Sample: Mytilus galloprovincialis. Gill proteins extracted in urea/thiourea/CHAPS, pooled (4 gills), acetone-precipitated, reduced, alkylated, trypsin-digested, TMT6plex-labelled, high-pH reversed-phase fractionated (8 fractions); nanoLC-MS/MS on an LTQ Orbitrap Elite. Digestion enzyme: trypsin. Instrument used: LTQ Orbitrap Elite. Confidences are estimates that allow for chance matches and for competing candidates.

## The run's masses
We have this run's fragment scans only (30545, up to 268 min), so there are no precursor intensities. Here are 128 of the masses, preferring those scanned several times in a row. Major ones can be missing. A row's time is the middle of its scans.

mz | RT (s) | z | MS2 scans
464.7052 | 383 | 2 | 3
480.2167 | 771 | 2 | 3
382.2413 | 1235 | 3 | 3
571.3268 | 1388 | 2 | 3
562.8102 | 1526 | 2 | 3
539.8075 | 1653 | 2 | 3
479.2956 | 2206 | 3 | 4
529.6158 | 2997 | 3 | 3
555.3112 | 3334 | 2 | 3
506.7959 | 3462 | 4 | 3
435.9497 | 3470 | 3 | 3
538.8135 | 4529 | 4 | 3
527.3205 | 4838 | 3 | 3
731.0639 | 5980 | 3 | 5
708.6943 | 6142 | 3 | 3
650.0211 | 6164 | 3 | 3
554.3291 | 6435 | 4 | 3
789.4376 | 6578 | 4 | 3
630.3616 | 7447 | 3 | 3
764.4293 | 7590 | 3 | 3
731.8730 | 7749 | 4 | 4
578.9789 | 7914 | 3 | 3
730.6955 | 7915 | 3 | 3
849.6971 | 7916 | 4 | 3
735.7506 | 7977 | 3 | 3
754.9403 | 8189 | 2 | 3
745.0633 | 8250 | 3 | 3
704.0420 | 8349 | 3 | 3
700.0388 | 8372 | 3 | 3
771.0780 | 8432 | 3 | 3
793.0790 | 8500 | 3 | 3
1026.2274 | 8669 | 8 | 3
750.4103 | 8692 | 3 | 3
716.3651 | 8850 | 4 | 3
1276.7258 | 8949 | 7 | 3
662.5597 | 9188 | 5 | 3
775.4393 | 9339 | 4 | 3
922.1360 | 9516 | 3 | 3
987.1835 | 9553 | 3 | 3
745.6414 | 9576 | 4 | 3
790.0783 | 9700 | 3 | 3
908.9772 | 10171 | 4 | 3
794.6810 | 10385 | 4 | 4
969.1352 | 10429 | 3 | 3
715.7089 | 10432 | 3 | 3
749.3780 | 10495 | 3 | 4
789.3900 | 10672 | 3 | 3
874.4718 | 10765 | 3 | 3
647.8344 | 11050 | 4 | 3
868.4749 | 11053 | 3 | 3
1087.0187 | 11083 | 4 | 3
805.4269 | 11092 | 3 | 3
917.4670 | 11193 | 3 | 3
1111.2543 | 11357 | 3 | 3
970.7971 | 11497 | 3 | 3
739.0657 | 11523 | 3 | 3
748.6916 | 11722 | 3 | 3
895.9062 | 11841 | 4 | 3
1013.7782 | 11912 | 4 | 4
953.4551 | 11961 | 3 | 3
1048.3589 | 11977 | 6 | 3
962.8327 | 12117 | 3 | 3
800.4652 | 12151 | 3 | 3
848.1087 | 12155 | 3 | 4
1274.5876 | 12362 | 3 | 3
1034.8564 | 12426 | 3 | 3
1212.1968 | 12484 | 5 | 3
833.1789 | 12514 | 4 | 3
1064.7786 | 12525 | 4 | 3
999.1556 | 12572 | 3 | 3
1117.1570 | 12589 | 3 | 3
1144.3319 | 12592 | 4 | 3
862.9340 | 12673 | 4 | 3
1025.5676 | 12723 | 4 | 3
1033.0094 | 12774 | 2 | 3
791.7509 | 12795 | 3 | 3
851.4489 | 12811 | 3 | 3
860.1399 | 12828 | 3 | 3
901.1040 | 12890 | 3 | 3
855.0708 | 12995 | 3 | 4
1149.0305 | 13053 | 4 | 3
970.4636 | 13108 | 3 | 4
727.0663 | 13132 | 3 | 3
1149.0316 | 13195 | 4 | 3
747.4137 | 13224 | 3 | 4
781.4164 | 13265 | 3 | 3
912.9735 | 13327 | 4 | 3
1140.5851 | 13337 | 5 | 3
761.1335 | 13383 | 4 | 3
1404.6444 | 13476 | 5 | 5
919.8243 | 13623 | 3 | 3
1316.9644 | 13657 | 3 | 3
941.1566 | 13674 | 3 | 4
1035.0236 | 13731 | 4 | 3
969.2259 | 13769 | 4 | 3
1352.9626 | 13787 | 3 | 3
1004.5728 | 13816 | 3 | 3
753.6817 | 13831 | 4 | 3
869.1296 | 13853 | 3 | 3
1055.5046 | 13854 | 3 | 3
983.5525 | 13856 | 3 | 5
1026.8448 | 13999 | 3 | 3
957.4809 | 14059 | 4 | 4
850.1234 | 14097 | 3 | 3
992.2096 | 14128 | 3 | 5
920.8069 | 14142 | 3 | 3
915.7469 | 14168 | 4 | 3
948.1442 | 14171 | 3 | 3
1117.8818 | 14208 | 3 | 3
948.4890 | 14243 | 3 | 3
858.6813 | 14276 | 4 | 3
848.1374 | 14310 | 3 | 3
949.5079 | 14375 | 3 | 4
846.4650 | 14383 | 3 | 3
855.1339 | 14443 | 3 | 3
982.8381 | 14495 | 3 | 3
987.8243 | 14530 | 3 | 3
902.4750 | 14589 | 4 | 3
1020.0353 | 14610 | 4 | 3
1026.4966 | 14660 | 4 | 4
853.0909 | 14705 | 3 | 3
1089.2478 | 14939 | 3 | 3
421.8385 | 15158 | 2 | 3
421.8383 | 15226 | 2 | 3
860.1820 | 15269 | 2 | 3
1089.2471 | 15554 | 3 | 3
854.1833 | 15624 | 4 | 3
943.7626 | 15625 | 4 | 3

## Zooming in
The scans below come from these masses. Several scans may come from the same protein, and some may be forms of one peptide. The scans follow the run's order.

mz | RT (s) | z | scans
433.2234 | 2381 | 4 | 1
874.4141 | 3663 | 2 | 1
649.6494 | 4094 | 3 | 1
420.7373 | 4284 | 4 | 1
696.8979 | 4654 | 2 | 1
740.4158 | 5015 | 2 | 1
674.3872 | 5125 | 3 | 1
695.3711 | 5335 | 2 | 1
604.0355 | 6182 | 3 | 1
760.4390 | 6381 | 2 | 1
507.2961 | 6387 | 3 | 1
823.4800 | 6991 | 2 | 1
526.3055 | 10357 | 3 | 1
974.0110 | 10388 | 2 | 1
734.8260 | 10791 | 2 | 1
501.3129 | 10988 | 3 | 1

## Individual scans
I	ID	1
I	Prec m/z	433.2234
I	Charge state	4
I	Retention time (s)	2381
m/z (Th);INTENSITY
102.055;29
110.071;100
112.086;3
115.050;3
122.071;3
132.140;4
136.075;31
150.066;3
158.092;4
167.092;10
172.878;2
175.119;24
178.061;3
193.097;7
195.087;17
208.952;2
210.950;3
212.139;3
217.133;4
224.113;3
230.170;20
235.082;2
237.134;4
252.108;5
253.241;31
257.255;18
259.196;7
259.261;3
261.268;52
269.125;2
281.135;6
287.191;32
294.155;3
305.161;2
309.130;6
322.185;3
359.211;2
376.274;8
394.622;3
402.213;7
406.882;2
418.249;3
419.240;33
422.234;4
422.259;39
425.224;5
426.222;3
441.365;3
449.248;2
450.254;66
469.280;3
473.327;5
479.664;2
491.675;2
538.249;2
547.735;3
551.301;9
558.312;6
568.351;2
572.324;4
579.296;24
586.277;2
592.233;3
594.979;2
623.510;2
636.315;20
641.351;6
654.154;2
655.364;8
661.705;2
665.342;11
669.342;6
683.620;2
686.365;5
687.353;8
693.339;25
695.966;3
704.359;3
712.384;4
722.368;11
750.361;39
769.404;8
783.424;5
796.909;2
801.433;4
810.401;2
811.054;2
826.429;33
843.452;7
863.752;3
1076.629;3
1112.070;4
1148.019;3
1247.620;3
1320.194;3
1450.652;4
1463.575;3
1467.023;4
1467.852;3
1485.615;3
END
Rank 1: [TMT6plex]-GYEGGGHGGGPRPFR
Assignment confidence: 99%
Also possible: none found
Peak annotations: 110.071 -> imm. H, 450.254 -> b2, 750.361 -> b6, 422.259 -> a2, 419.240 -> y3, 826.429 -> y8-NH3, 287.191 -> b1, 136.075 -> imm. Y, 102.055 -> imm. E, 693.339 -> b5, 175.119 -> y1, 579.296 -> b3, 636.315 -> b4, 230.170 -> tag ion, 195.087 -> int. GH, 722.368 -> a6, 665.342 -> a5, 167.092 -> int. GH-CO, 551.301 -> a3, 769.404 -> y7-NH3, 655.364 -> y5-NH3, 402.213 -> y3-NH3, 259.196 -> a1, 843.452 -> y8, 558.312 -> y4-NH3, 309.130 -> int. GGGH, 252.108 -> int. GGH, 422.234 -> y8^2+, 712.384 -> y6-NH3, 158.092 -> y1-NH3, 115.050 -> int. GG, 322.185 -> y2, 112.086 -> imm. R-NH3, 269.125 -> int. GGGP, 305.161 -> y2-NH3

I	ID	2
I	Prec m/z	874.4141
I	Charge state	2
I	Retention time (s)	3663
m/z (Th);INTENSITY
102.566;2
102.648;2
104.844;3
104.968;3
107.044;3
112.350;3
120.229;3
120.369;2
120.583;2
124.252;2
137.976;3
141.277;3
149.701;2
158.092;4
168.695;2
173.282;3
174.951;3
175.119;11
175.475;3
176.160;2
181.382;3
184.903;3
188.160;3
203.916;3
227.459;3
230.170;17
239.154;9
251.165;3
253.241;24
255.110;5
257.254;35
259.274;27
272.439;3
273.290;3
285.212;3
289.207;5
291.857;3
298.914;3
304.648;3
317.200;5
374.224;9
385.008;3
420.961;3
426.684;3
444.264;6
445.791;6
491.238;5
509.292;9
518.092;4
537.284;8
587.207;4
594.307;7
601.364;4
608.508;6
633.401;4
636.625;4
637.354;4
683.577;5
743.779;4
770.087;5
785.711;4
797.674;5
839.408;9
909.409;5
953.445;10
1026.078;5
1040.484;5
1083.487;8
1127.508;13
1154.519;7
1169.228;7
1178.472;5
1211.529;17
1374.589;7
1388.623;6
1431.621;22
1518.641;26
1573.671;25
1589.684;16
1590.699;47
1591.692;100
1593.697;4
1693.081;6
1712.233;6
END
Rank 1: [TMT6plex]-SGYGASSGGSSFGGANR
Assignment confidence: 99%
Also possible: none found
Peak annotations: 1431.621 -> y16, 1211.529 -> y14, 230.170 -> tag ion, 1127.508 -> b11, 175.119 -> y1, 953.445 -> b9, 509.292 -> a3, 839.408 -> b7, 374.224 -> b2, 537.284 -> b3, 1083.487 -> y12, 1154.519 -> y13, 1374.589 -> y15, 594.307 -> b4, 1388.623 -> b14, 289.207 -> a1, 909.409 -> y10, 1040.484 -> b10, 317.200 -> b1, 158.092 -> y1-NH3

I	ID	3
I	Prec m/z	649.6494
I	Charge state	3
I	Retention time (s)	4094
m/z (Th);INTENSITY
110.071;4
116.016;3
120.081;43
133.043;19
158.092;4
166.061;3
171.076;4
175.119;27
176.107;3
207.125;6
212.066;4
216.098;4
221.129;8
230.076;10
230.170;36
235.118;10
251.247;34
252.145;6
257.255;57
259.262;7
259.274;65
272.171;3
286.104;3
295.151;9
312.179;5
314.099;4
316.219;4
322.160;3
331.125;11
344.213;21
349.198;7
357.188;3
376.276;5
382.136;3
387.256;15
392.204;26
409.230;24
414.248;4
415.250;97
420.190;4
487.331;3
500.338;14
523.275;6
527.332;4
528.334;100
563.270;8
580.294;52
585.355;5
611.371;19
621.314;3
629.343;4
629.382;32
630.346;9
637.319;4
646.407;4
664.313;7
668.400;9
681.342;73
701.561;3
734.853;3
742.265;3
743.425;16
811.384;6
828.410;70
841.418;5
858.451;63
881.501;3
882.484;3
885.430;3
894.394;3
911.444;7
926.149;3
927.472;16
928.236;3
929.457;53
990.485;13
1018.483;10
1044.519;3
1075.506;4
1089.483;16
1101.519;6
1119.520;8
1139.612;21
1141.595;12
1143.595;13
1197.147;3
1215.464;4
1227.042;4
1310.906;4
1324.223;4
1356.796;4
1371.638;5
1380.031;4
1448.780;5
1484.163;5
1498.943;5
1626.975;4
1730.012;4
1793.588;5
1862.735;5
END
Rank 1: [TMT6plex]-NAITNDC[Carbamidomethyl]TFTGNPHR
Assignment confidence: 99%
Also possible: none found
Peak annotations: 528.334 -> b3, 415.250 -> b2, 681.342 -> y6, 828.410 -> y7, 858.451 -> b6, 929.457 -> y8, 580.294 -> y5, 120.081 -> imm. F, 230.170 -> tag ion, 629.382 -> b4, 175.119 -> y1, 392.204 -> y3-NH3, 409.230 -> y3, 344.213 -> b1, 611.371 -> b4-H2O, 133.043 -> imm. C(cam), 743.425 -> b5, 1089.483 -> y9, 387.256 -> a2, 500.338 -> a3, 990.485 -> a7, 331.125 -> int. TND, 235.118 -> int. PH, 1018.483 -> b7, 230.076 -> int. ND, 295.151 -> y2-NH3, 1119.520 -> b8, 563.270 -> y5-NH3, 664.313 -> y6-NH3, 911.444 -> y8-H2O, 1101.519 -> b8-H2O, 523.275 -> y4, 811.384 -> y7-NH3, 207.125 -> int. PH-CO, 841.418 -> b6-NH3, 312.179 -> y2, 110.071 -> imm. H, 158.092 -> y1-NH3, 216.098 -> int. TN, 420.190 -> int. FTGN, 316.219 -> a1

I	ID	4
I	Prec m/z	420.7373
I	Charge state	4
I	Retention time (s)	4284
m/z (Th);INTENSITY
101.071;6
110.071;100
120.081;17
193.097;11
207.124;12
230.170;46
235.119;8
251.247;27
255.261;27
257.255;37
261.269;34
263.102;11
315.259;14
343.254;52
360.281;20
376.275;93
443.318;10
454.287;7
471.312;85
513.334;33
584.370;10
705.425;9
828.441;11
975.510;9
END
Rank 1: [TMT6plex]-LQPHFDEAHK[TMT6plex]
Assignment confidence: 99%
Also possible: none found
Peak annotations: 110.071 -> imm. H, 376.275 -> y1, 471.312 -> b2, 343.254 -> b1, 230.170 -> tag ion, 513.334 -> y2, 120.081 -> imm. F, 315.259 -> a1, 207.124 -> int. PH-CO, 263.102 -> int. FD, 828.441 -> y5, 443.318 -> a2, 584.370 -> y3, 975.510 -> y6, 705.425 -> b4, 235.119 -> int. PH, 454.287 -> b2-NH3, 101.071 -> imm. Q

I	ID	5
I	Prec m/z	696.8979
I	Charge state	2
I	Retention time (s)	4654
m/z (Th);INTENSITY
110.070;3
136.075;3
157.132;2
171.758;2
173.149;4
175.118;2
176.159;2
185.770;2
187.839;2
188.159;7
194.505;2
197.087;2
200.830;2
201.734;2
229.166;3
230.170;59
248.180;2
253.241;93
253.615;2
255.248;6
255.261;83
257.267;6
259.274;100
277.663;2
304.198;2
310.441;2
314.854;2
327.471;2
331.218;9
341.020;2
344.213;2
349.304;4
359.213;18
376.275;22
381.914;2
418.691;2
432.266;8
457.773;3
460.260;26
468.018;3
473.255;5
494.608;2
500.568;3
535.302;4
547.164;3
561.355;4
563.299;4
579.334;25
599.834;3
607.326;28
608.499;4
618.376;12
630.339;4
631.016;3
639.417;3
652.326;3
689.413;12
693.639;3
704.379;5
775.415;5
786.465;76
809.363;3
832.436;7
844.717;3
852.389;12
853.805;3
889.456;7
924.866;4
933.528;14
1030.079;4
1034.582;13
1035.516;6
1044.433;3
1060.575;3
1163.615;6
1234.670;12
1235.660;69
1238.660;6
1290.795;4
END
Rank 1: [TMT6plex]-ETFPAGGQK[TMT6plex]
Assignment confidence: 99%
Also possible: none found
Peak annotations: 786.465 -> y6, 230.170 -> tag ion, 607.326 -> b3, 460.260 -> b2, 579.334 -> a3, 376.275 -> y1, 359.213 -> b1, 933.528 -> y7, 1034.582 -> y8, 618.376 -> y4, 689.413 -> y5, 331.218 -> a1, 432.266 -> a2, 889.456 -> b7, 832.436 -> b6, 775.415 -> b5, 704.379 -> b4, 561.355 -> y3

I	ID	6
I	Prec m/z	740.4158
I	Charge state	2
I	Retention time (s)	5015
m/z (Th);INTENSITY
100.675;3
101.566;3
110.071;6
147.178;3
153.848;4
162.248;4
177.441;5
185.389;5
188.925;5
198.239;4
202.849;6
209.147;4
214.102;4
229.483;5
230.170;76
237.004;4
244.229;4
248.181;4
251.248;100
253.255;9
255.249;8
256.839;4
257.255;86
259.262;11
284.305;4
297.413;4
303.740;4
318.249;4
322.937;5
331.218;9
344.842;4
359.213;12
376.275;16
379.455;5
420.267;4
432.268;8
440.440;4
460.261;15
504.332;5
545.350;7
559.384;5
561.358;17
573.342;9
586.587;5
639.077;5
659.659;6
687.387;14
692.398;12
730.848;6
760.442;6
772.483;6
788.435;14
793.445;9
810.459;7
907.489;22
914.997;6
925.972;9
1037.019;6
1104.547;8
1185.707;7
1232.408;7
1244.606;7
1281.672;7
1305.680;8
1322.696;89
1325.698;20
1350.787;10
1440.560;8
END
Rank 1: [TMT6plex]-ETLNTMGQK[TMT6plex]
Assignment confidence: 99%
Also possible: none found
Peak annotations: 230.170 -> tag ion, 907.489 -> y6, 561.358 -> y3, 376.275 -> y1, 460.261 -> b2, 788.435 -> b5, 687.387 -> b4, 692.398 -> y4, 359.213 -> b1, 331.218 -> a1, 793.445 -> y5, 573.342 -> b3, 1104.547 -> b8, 432.268 -> a2, 545.350 -> a3, 760.442 -> a5, 504.332 -> y2

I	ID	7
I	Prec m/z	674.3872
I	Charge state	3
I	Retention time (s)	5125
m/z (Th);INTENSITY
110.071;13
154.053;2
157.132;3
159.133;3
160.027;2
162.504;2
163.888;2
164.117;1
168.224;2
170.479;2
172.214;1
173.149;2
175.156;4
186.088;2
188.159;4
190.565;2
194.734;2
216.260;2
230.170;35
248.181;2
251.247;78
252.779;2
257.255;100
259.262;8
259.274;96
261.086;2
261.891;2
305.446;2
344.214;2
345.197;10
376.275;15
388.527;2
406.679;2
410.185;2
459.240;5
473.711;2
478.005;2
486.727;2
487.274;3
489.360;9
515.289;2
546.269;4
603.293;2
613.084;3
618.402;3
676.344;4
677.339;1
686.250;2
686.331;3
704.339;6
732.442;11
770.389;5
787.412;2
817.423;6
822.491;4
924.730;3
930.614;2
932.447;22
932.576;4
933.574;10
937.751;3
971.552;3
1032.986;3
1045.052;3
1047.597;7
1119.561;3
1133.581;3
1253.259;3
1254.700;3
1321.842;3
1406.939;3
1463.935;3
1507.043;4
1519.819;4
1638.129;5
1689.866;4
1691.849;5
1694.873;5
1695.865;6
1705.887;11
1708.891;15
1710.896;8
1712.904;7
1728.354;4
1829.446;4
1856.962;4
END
Rank 1: [TMT6plex]-DNSGTIDK[TMT6plex]NELK[TMT6plex]
Assignment confidence: 90%
Also possible: none found
Peak annotations: 230.170 -> tag ion, 932.447 -> b7, 376.275 -> y1, 732.442 -> y4, 345.197 -> b1, 489.360 -> y2, 817.423 -> b6, 704.339 -> b5, 459.240 -> b2, 546.269 -> b3, 676.344 -> a5, 686.331 -> b5-H2O, 618.402 -> y3, 603.293 -> b4

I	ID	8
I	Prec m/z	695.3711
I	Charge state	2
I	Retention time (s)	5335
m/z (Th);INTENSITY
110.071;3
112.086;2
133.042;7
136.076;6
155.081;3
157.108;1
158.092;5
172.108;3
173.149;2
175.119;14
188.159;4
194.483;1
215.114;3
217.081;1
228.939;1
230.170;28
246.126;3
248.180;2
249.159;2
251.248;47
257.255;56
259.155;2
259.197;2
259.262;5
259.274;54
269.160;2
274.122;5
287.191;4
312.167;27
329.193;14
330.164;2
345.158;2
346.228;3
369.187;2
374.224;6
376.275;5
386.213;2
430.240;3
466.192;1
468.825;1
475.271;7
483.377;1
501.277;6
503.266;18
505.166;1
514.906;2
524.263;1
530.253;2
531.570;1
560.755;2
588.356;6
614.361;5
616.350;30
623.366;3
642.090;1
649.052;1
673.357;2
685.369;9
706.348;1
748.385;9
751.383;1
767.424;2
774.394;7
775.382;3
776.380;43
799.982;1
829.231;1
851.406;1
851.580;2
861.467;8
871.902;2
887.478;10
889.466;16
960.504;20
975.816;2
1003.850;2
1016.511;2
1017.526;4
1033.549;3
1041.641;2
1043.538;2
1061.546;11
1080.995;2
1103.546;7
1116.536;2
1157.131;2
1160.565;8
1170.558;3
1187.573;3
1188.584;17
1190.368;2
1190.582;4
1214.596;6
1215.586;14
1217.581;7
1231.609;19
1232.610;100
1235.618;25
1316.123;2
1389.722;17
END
Rank 1: [TMT6plex]-GSEIC[Carbamidomethyl]IATPGR
Assignment confidence: 99%
Also possible: none found
Peak annotations: 776.380 -> b5, 616.350 -> b4, 230.170 -> tag ion, 312.167 -> y3-NH3, 960.504 -> b7, 503.266 -> b3, 889.466 -> b6, 175.119 -> y1, 329.193 -> y3, 1061.546 -> b8, 887.478 -> y8, 748.385 -> a5, 861.467 -> a6, 774.394 -> y7, 1103.546 -> y10, 475.271 -> a3, 133.042 -> imm. C(cam), 588.356 -> a4, 501.277 -> y5, 374.224 -> b2, 614.361 -> y6, 158.092 -> y1-NH3, 287.191 -> b1, 430.240 -> y4, 215.114 -> y2-NH3, 346.228 -> a2, 1033.549 -> a8, 1016.511 -> y9, 1043.538 -> b8-H2O, 112.086 -> imm. R-NH3, 330.164 -> int. SEI, 259.197 -> a1, 345.158 -> int. C[Carbamidomethyl]IA, 157.108 -> y1-H2O

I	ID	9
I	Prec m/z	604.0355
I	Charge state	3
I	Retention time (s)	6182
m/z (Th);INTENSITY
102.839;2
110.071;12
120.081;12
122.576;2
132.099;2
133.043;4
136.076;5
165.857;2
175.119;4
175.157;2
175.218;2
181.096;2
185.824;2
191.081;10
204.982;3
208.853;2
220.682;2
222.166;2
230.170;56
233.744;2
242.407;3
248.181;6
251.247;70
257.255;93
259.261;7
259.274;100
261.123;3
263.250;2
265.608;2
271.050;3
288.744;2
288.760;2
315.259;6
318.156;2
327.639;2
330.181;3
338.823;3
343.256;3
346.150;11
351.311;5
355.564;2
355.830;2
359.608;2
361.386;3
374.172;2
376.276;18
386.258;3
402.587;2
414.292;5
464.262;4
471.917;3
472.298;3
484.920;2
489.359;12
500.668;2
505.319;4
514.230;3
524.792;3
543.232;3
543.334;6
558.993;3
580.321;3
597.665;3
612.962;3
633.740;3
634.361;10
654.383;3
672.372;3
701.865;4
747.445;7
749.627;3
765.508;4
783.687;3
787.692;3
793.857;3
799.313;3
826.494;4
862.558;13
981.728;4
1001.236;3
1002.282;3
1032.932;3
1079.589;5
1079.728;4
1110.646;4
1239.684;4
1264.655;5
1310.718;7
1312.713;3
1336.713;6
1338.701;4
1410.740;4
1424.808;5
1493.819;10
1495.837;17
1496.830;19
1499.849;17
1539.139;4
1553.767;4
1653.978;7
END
Rank 1: [TMT6plex]-IAEYK[TMT6plex]IEEK[TMT6plex]
Assignment confidence: 90%
Also possible: none found
Peak annotations: 230.170 -> tag ion, 376.276 -> y1, 634.361 -> y3, 747.445 -> y4, 543.334 -> b3, 315.259 -> a1, 414.292 -> b2, 136.076 -> imm. Y, 505.319 -> y2, 343.256 -> b1

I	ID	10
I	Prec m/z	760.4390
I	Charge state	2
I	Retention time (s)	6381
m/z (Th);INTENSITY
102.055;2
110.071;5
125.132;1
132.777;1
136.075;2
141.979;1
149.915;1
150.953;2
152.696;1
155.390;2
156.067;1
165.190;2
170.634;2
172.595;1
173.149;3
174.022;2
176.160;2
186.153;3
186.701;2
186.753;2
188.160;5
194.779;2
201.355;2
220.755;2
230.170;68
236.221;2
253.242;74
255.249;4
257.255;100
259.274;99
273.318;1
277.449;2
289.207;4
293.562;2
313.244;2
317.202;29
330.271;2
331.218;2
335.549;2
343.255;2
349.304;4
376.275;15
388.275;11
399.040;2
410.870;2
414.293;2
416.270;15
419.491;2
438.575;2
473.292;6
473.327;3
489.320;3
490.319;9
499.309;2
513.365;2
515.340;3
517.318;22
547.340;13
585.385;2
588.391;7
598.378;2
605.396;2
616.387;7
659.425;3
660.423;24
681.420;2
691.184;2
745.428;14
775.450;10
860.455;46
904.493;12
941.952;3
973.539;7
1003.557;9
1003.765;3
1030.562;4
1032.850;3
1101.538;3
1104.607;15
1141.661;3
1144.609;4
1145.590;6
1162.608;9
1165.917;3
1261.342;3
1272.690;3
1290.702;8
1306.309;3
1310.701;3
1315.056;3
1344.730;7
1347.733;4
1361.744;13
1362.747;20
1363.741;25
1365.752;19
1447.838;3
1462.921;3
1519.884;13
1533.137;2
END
Rank 1: [TMT6plex]-SVTVEDLGNK[TMT6plex]
Assignment confidence: 99%
Also possible: none found
Peak annotations: 230.170 -> tag ion, 860.455 -> b6, 317.202 -> b1, 660.423 -> y4, 517.318 -> b3, 416.270 -> b2, 1104.607 -> y8, 376.275 -> y1, 745.428 -> b5, 547.340 -> y3, 904.493 -> y6, 388.275 -> a2, 775.450 -> y5, 1003.557 -> y7, 490.319 -> y2, 616.387 -> b4, 973.539 -> b7, 588.391 -> a4, 473.292 -> y2-NH3, 1144.609 -> b9, 289.207 -> a1, 1030.562 -> b8, 489.320 -> a3, 499.309 -> b3-H2O, 598.378 -> b4-H2O, 102.055 -> imm. E

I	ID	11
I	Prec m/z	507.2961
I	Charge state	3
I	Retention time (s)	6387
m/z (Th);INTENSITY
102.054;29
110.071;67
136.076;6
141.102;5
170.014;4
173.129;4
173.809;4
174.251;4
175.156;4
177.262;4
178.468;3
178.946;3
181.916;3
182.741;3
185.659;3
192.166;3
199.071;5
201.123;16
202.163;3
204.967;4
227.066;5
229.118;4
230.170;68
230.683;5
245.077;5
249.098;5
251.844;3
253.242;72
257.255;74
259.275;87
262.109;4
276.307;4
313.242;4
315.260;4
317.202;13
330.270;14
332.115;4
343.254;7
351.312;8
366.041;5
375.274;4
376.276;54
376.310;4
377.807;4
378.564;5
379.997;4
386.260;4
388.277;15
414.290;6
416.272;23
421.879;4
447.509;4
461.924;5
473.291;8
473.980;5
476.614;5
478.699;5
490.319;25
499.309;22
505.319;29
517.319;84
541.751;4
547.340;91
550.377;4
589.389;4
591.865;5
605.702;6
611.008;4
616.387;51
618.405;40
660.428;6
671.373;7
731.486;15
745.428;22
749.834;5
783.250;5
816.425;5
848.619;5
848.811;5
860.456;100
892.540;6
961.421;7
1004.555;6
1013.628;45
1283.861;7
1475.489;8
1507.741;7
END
The same neutral mass as scan 10, in a different charge state and at about the same time. Shared peaks include that scan's b3, b4, b5, b6, y1, y2, y3 and y4.
Rank 1: [TMT6plex]-SVTVEDLGNK[TMT6plex]
Assignment confidence: 99%
Also possible: none found
Peak annotations: 860.456 -> b6, 547.340 -> y3, 517.319 -> b3, 230.170 -> tag ion, 376.276 -> y1, 616.387 -> b4, 102.054 -> imm. E, 490.319 -> y2, 416.272 -> b2, 499.309 -> b3-H2O, 745.428 -> b5, 388.277 -> a2, 317.202 -> b1, 473.291 -> y2-NH3, 660.428 -> y4

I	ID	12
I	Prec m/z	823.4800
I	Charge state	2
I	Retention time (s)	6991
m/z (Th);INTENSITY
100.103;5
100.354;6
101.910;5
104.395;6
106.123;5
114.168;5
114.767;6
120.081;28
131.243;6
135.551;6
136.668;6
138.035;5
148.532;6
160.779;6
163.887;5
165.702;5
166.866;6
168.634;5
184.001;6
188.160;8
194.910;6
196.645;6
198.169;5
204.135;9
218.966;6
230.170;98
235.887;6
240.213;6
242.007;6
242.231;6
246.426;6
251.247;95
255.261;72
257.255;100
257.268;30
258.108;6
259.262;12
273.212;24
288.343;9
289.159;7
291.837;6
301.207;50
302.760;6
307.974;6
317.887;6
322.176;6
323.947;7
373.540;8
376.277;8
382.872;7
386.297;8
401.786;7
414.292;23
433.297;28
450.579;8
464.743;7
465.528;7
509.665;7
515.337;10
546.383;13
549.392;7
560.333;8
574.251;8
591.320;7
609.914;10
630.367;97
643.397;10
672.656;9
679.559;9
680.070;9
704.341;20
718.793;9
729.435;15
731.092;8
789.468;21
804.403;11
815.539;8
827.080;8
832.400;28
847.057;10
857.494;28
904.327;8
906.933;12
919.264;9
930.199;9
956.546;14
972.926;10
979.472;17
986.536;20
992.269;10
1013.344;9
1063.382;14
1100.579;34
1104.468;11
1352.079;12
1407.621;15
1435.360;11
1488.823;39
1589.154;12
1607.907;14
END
Rank 1: [TMT6plex]-ALTDVQENIGK[TMT6plex]
Assignment confidence: 99%
Also possible: none found
Peak annotations: 230.170 -> tag ion, 630.367 -> b4, 301.207 -> b1, 1100.579 -> b8, 857.494 -> b6, 433.297 -> y2, 273.212 -> a1, 414.292 -> b2, 789.468 -> y5, 986.536 -> b7, 729.435 -> b5, 546.383 -> y3, 643.397 -> y4-NH3, 515.337 -> b3, 386.297 -> a2, 376.277 -> y1

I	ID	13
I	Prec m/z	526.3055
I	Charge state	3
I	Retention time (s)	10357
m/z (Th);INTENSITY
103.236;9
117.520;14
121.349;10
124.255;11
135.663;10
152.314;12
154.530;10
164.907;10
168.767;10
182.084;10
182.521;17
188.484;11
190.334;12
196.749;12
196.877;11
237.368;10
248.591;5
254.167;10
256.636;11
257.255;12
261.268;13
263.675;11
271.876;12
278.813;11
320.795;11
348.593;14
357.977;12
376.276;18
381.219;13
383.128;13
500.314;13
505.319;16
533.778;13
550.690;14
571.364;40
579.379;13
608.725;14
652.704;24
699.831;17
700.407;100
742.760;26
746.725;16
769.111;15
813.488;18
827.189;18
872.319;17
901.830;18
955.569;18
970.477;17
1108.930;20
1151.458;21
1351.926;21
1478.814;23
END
Rank 1: [TMT6plex]-LLDEIMQEK[TMT6plex]
Assignment confidence: 80%
Also possible: none found
Peak annotations: 700.407 -> b4, 571.364 -> b3, 376.276 -> y1, 813.488 -> b5, 505.319 -> y2

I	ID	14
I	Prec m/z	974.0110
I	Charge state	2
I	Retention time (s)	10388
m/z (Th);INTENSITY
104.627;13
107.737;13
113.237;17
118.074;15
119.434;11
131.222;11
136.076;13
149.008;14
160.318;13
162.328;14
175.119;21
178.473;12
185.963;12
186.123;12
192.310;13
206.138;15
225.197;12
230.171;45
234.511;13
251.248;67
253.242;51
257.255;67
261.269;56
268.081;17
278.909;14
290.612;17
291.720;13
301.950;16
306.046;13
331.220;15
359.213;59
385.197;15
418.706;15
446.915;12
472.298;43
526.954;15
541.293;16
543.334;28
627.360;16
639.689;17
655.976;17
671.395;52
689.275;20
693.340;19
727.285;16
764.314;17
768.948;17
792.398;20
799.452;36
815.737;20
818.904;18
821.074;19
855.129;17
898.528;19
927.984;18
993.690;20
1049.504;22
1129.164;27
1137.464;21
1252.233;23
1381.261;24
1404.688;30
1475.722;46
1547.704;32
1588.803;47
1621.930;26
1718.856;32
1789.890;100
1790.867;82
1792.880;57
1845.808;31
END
Rank 1: [TMT6plex]-ELAQQVQEVANEFGR
Assignment confidence: 99%
Also possible: none found
Peak annotations: 359.213 -> b1, 671.395 -> b4, 1588.803 -> y14, 1475.722 -> y13, 230.171 -> tag ion, 472.298 -> b2, 799.452 -> b5, 1404.688 -> y12, 543.334 -> b3, 1049.504 -> y9, 175.119 -> y1, 792.398 -> y7, 693.340 -> y6, 898.528 -> b6, 331.220 -> a1

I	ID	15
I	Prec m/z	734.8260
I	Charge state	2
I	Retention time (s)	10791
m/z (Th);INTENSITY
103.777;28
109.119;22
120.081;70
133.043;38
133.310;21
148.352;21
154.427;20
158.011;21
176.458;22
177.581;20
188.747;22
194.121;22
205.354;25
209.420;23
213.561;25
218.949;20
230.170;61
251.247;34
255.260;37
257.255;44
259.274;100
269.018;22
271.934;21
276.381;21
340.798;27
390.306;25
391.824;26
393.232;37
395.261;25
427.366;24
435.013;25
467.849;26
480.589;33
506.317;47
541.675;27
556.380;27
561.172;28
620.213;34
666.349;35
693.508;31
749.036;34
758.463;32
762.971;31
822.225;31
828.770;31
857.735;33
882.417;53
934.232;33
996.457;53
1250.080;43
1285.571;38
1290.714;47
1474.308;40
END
Rank 1: [TMT6plex]-YIC[Carbamidomethyl]ESNFC[Carbamidomethyl]F
Assignment confidence: 95%
Also possible: none found
Peak annotations: 120.081 -> imm. F, 230.170 -> tag ion, 996.457 -> b6, 882.417 -> b5, 506.317 -> b2, 133.043 -> imm. C(cam), 393.232 -> b1, 666.349 -> b3

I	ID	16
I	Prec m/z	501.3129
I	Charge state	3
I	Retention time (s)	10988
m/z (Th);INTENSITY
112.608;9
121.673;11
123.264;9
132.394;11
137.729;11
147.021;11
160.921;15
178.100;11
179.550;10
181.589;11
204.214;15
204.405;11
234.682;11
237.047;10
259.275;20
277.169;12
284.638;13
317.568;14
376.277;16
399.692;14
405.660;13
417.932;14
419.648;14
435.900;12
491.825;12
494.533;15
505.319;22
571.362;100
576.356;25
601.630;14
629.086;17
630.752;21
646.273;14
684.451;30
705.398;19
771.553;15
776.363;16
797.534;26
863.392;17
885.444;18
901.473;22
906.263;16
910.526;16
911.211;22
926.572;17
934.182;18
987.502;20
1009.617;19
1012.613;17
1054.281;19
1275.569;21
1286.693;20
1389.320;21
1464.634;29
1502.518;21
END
Rank 1: [TMT6plex]-LIDLLEAEK[TMT6plex]
Assignment confidence: 99%
Also possible: none found
Peak annotations: 571.362 -> b3, 684.451 -> b4, 797.534 -> b5, 576.356 -> y3, 505.319 -> y2, 705.398 -> y4, 926.572 -> b6, 376.277 -> y1

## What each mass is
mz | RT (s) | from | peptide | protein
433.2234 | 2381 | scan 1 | [TMT6plex]-GYEGGGHGGGPRPFR | Uncharacterized protein (A0A8B6BE56)
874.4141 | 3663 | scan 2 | [TMT6plex]-SGYGASSGGSSFGGANR | RNA helicase (A0A8B6EXN2)
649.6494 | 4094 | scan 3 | [TMT6plex]-NAITNDC[Carbamidomethyl]TFTGNPHR | Uncharacterized protein (A0A8B6BE56)
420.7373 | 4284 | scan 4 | [TMT6plex]-LQPHFDEAHK[TMT6plex] | Glutathione S-transferase (A0A8B6ELX0)
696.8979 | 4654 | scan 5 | [TMT6plex]-ETFPAGGQK[TMT6plex] | UV excision repair protein RAD23 (A0A8B6GTQ2)
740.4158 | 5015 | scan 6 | [TMT6plex]-ETLNTMGQK[TMT6plex] | C-type lectin domain-containing protein (A0A8B6CI18)
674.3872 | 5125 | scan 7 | [TMT6plex]-DNSGTIDK[TMT6plex]NELK[TMT6plex] | EF-hand domain-containing protein (A0A8B6C1I8)
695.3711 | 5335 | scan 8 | [TMT6plex]-GSEIC[Carbamidomethyl]IATPGR | RNA helicase (A0A8B6EXN2)
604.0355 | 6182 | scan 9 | [TMT6plex]-IAEYK[TMT6plex]IEEK[TMT6plex] | UV excision repair protein RAD23 (A0A8B6GTQ2)
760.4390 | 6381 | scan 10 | [TMT6plex]-SVTVEDLGNK[TMT6plex] | OTU domain-containing protein (A0A8B6BU82)
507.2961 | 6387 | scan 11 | [TMT6plex]-SVTVEDLGNK[TMT6plex] | OTU domain-containing protein (A0A8B6BU82)
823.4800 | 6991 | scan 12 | [TMT6plex]-ALTDVQENIGK[TMT6plex] | C-type lectin domain-containing protein (A0A8B6CI18)
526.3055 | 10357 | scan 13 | [TMT6plex]-LLDEIMQEK[TMT6plex] (uncertain) | RNA helicase (A0A8B6EXN2), if the peptide is right
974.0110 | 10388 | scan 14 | [TMT6plex]-ELAQQVQEVANEFGR | RNA helicase (A0A8B6EXN2)
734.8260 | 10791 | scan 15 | [TMT6plex]-YIC[Carbamidomethyl]ESNFC[Carbamidomethyl]F | C-type lectin domain-containing protein (A0A8B6CI18)
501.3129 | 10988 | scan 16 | [TMT6plex]-LIDLLEAEK[TMT6plex] | RNA helicase (A0A8B6EXN2)

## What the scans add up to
- Scans 1 and 3: 2 peptides of Uncharacterized protein (MGAL_10B025067, A0A8B6BE56). These scans cover residues 49-63 and 69-83 of its 137 residues.
- Scans 2, 8, 14 and 16: 4 peptides of RNA helicase (MGAL_10B000957, A0A8B6EXN2). These scans cover residues 224-238, 263-282 and 583-599 of its 731 residues. Scan 13 may belong here too.
- Scans 5 and 9: 2 peptides of UV excision repair protein RAD23 (MGAL_10B089442, A0A8B6GTQ2). These scans cover residues 37-45 and 59-67 of its 395 residues.
- Scans 6, 12 and 15: 3 peptides of C-type lectin domain-containing protein (MGAL_10B015065, A0A8B6CI18). These scans cover residues 37-47, 65-73 and 208-216 of its 216 residues.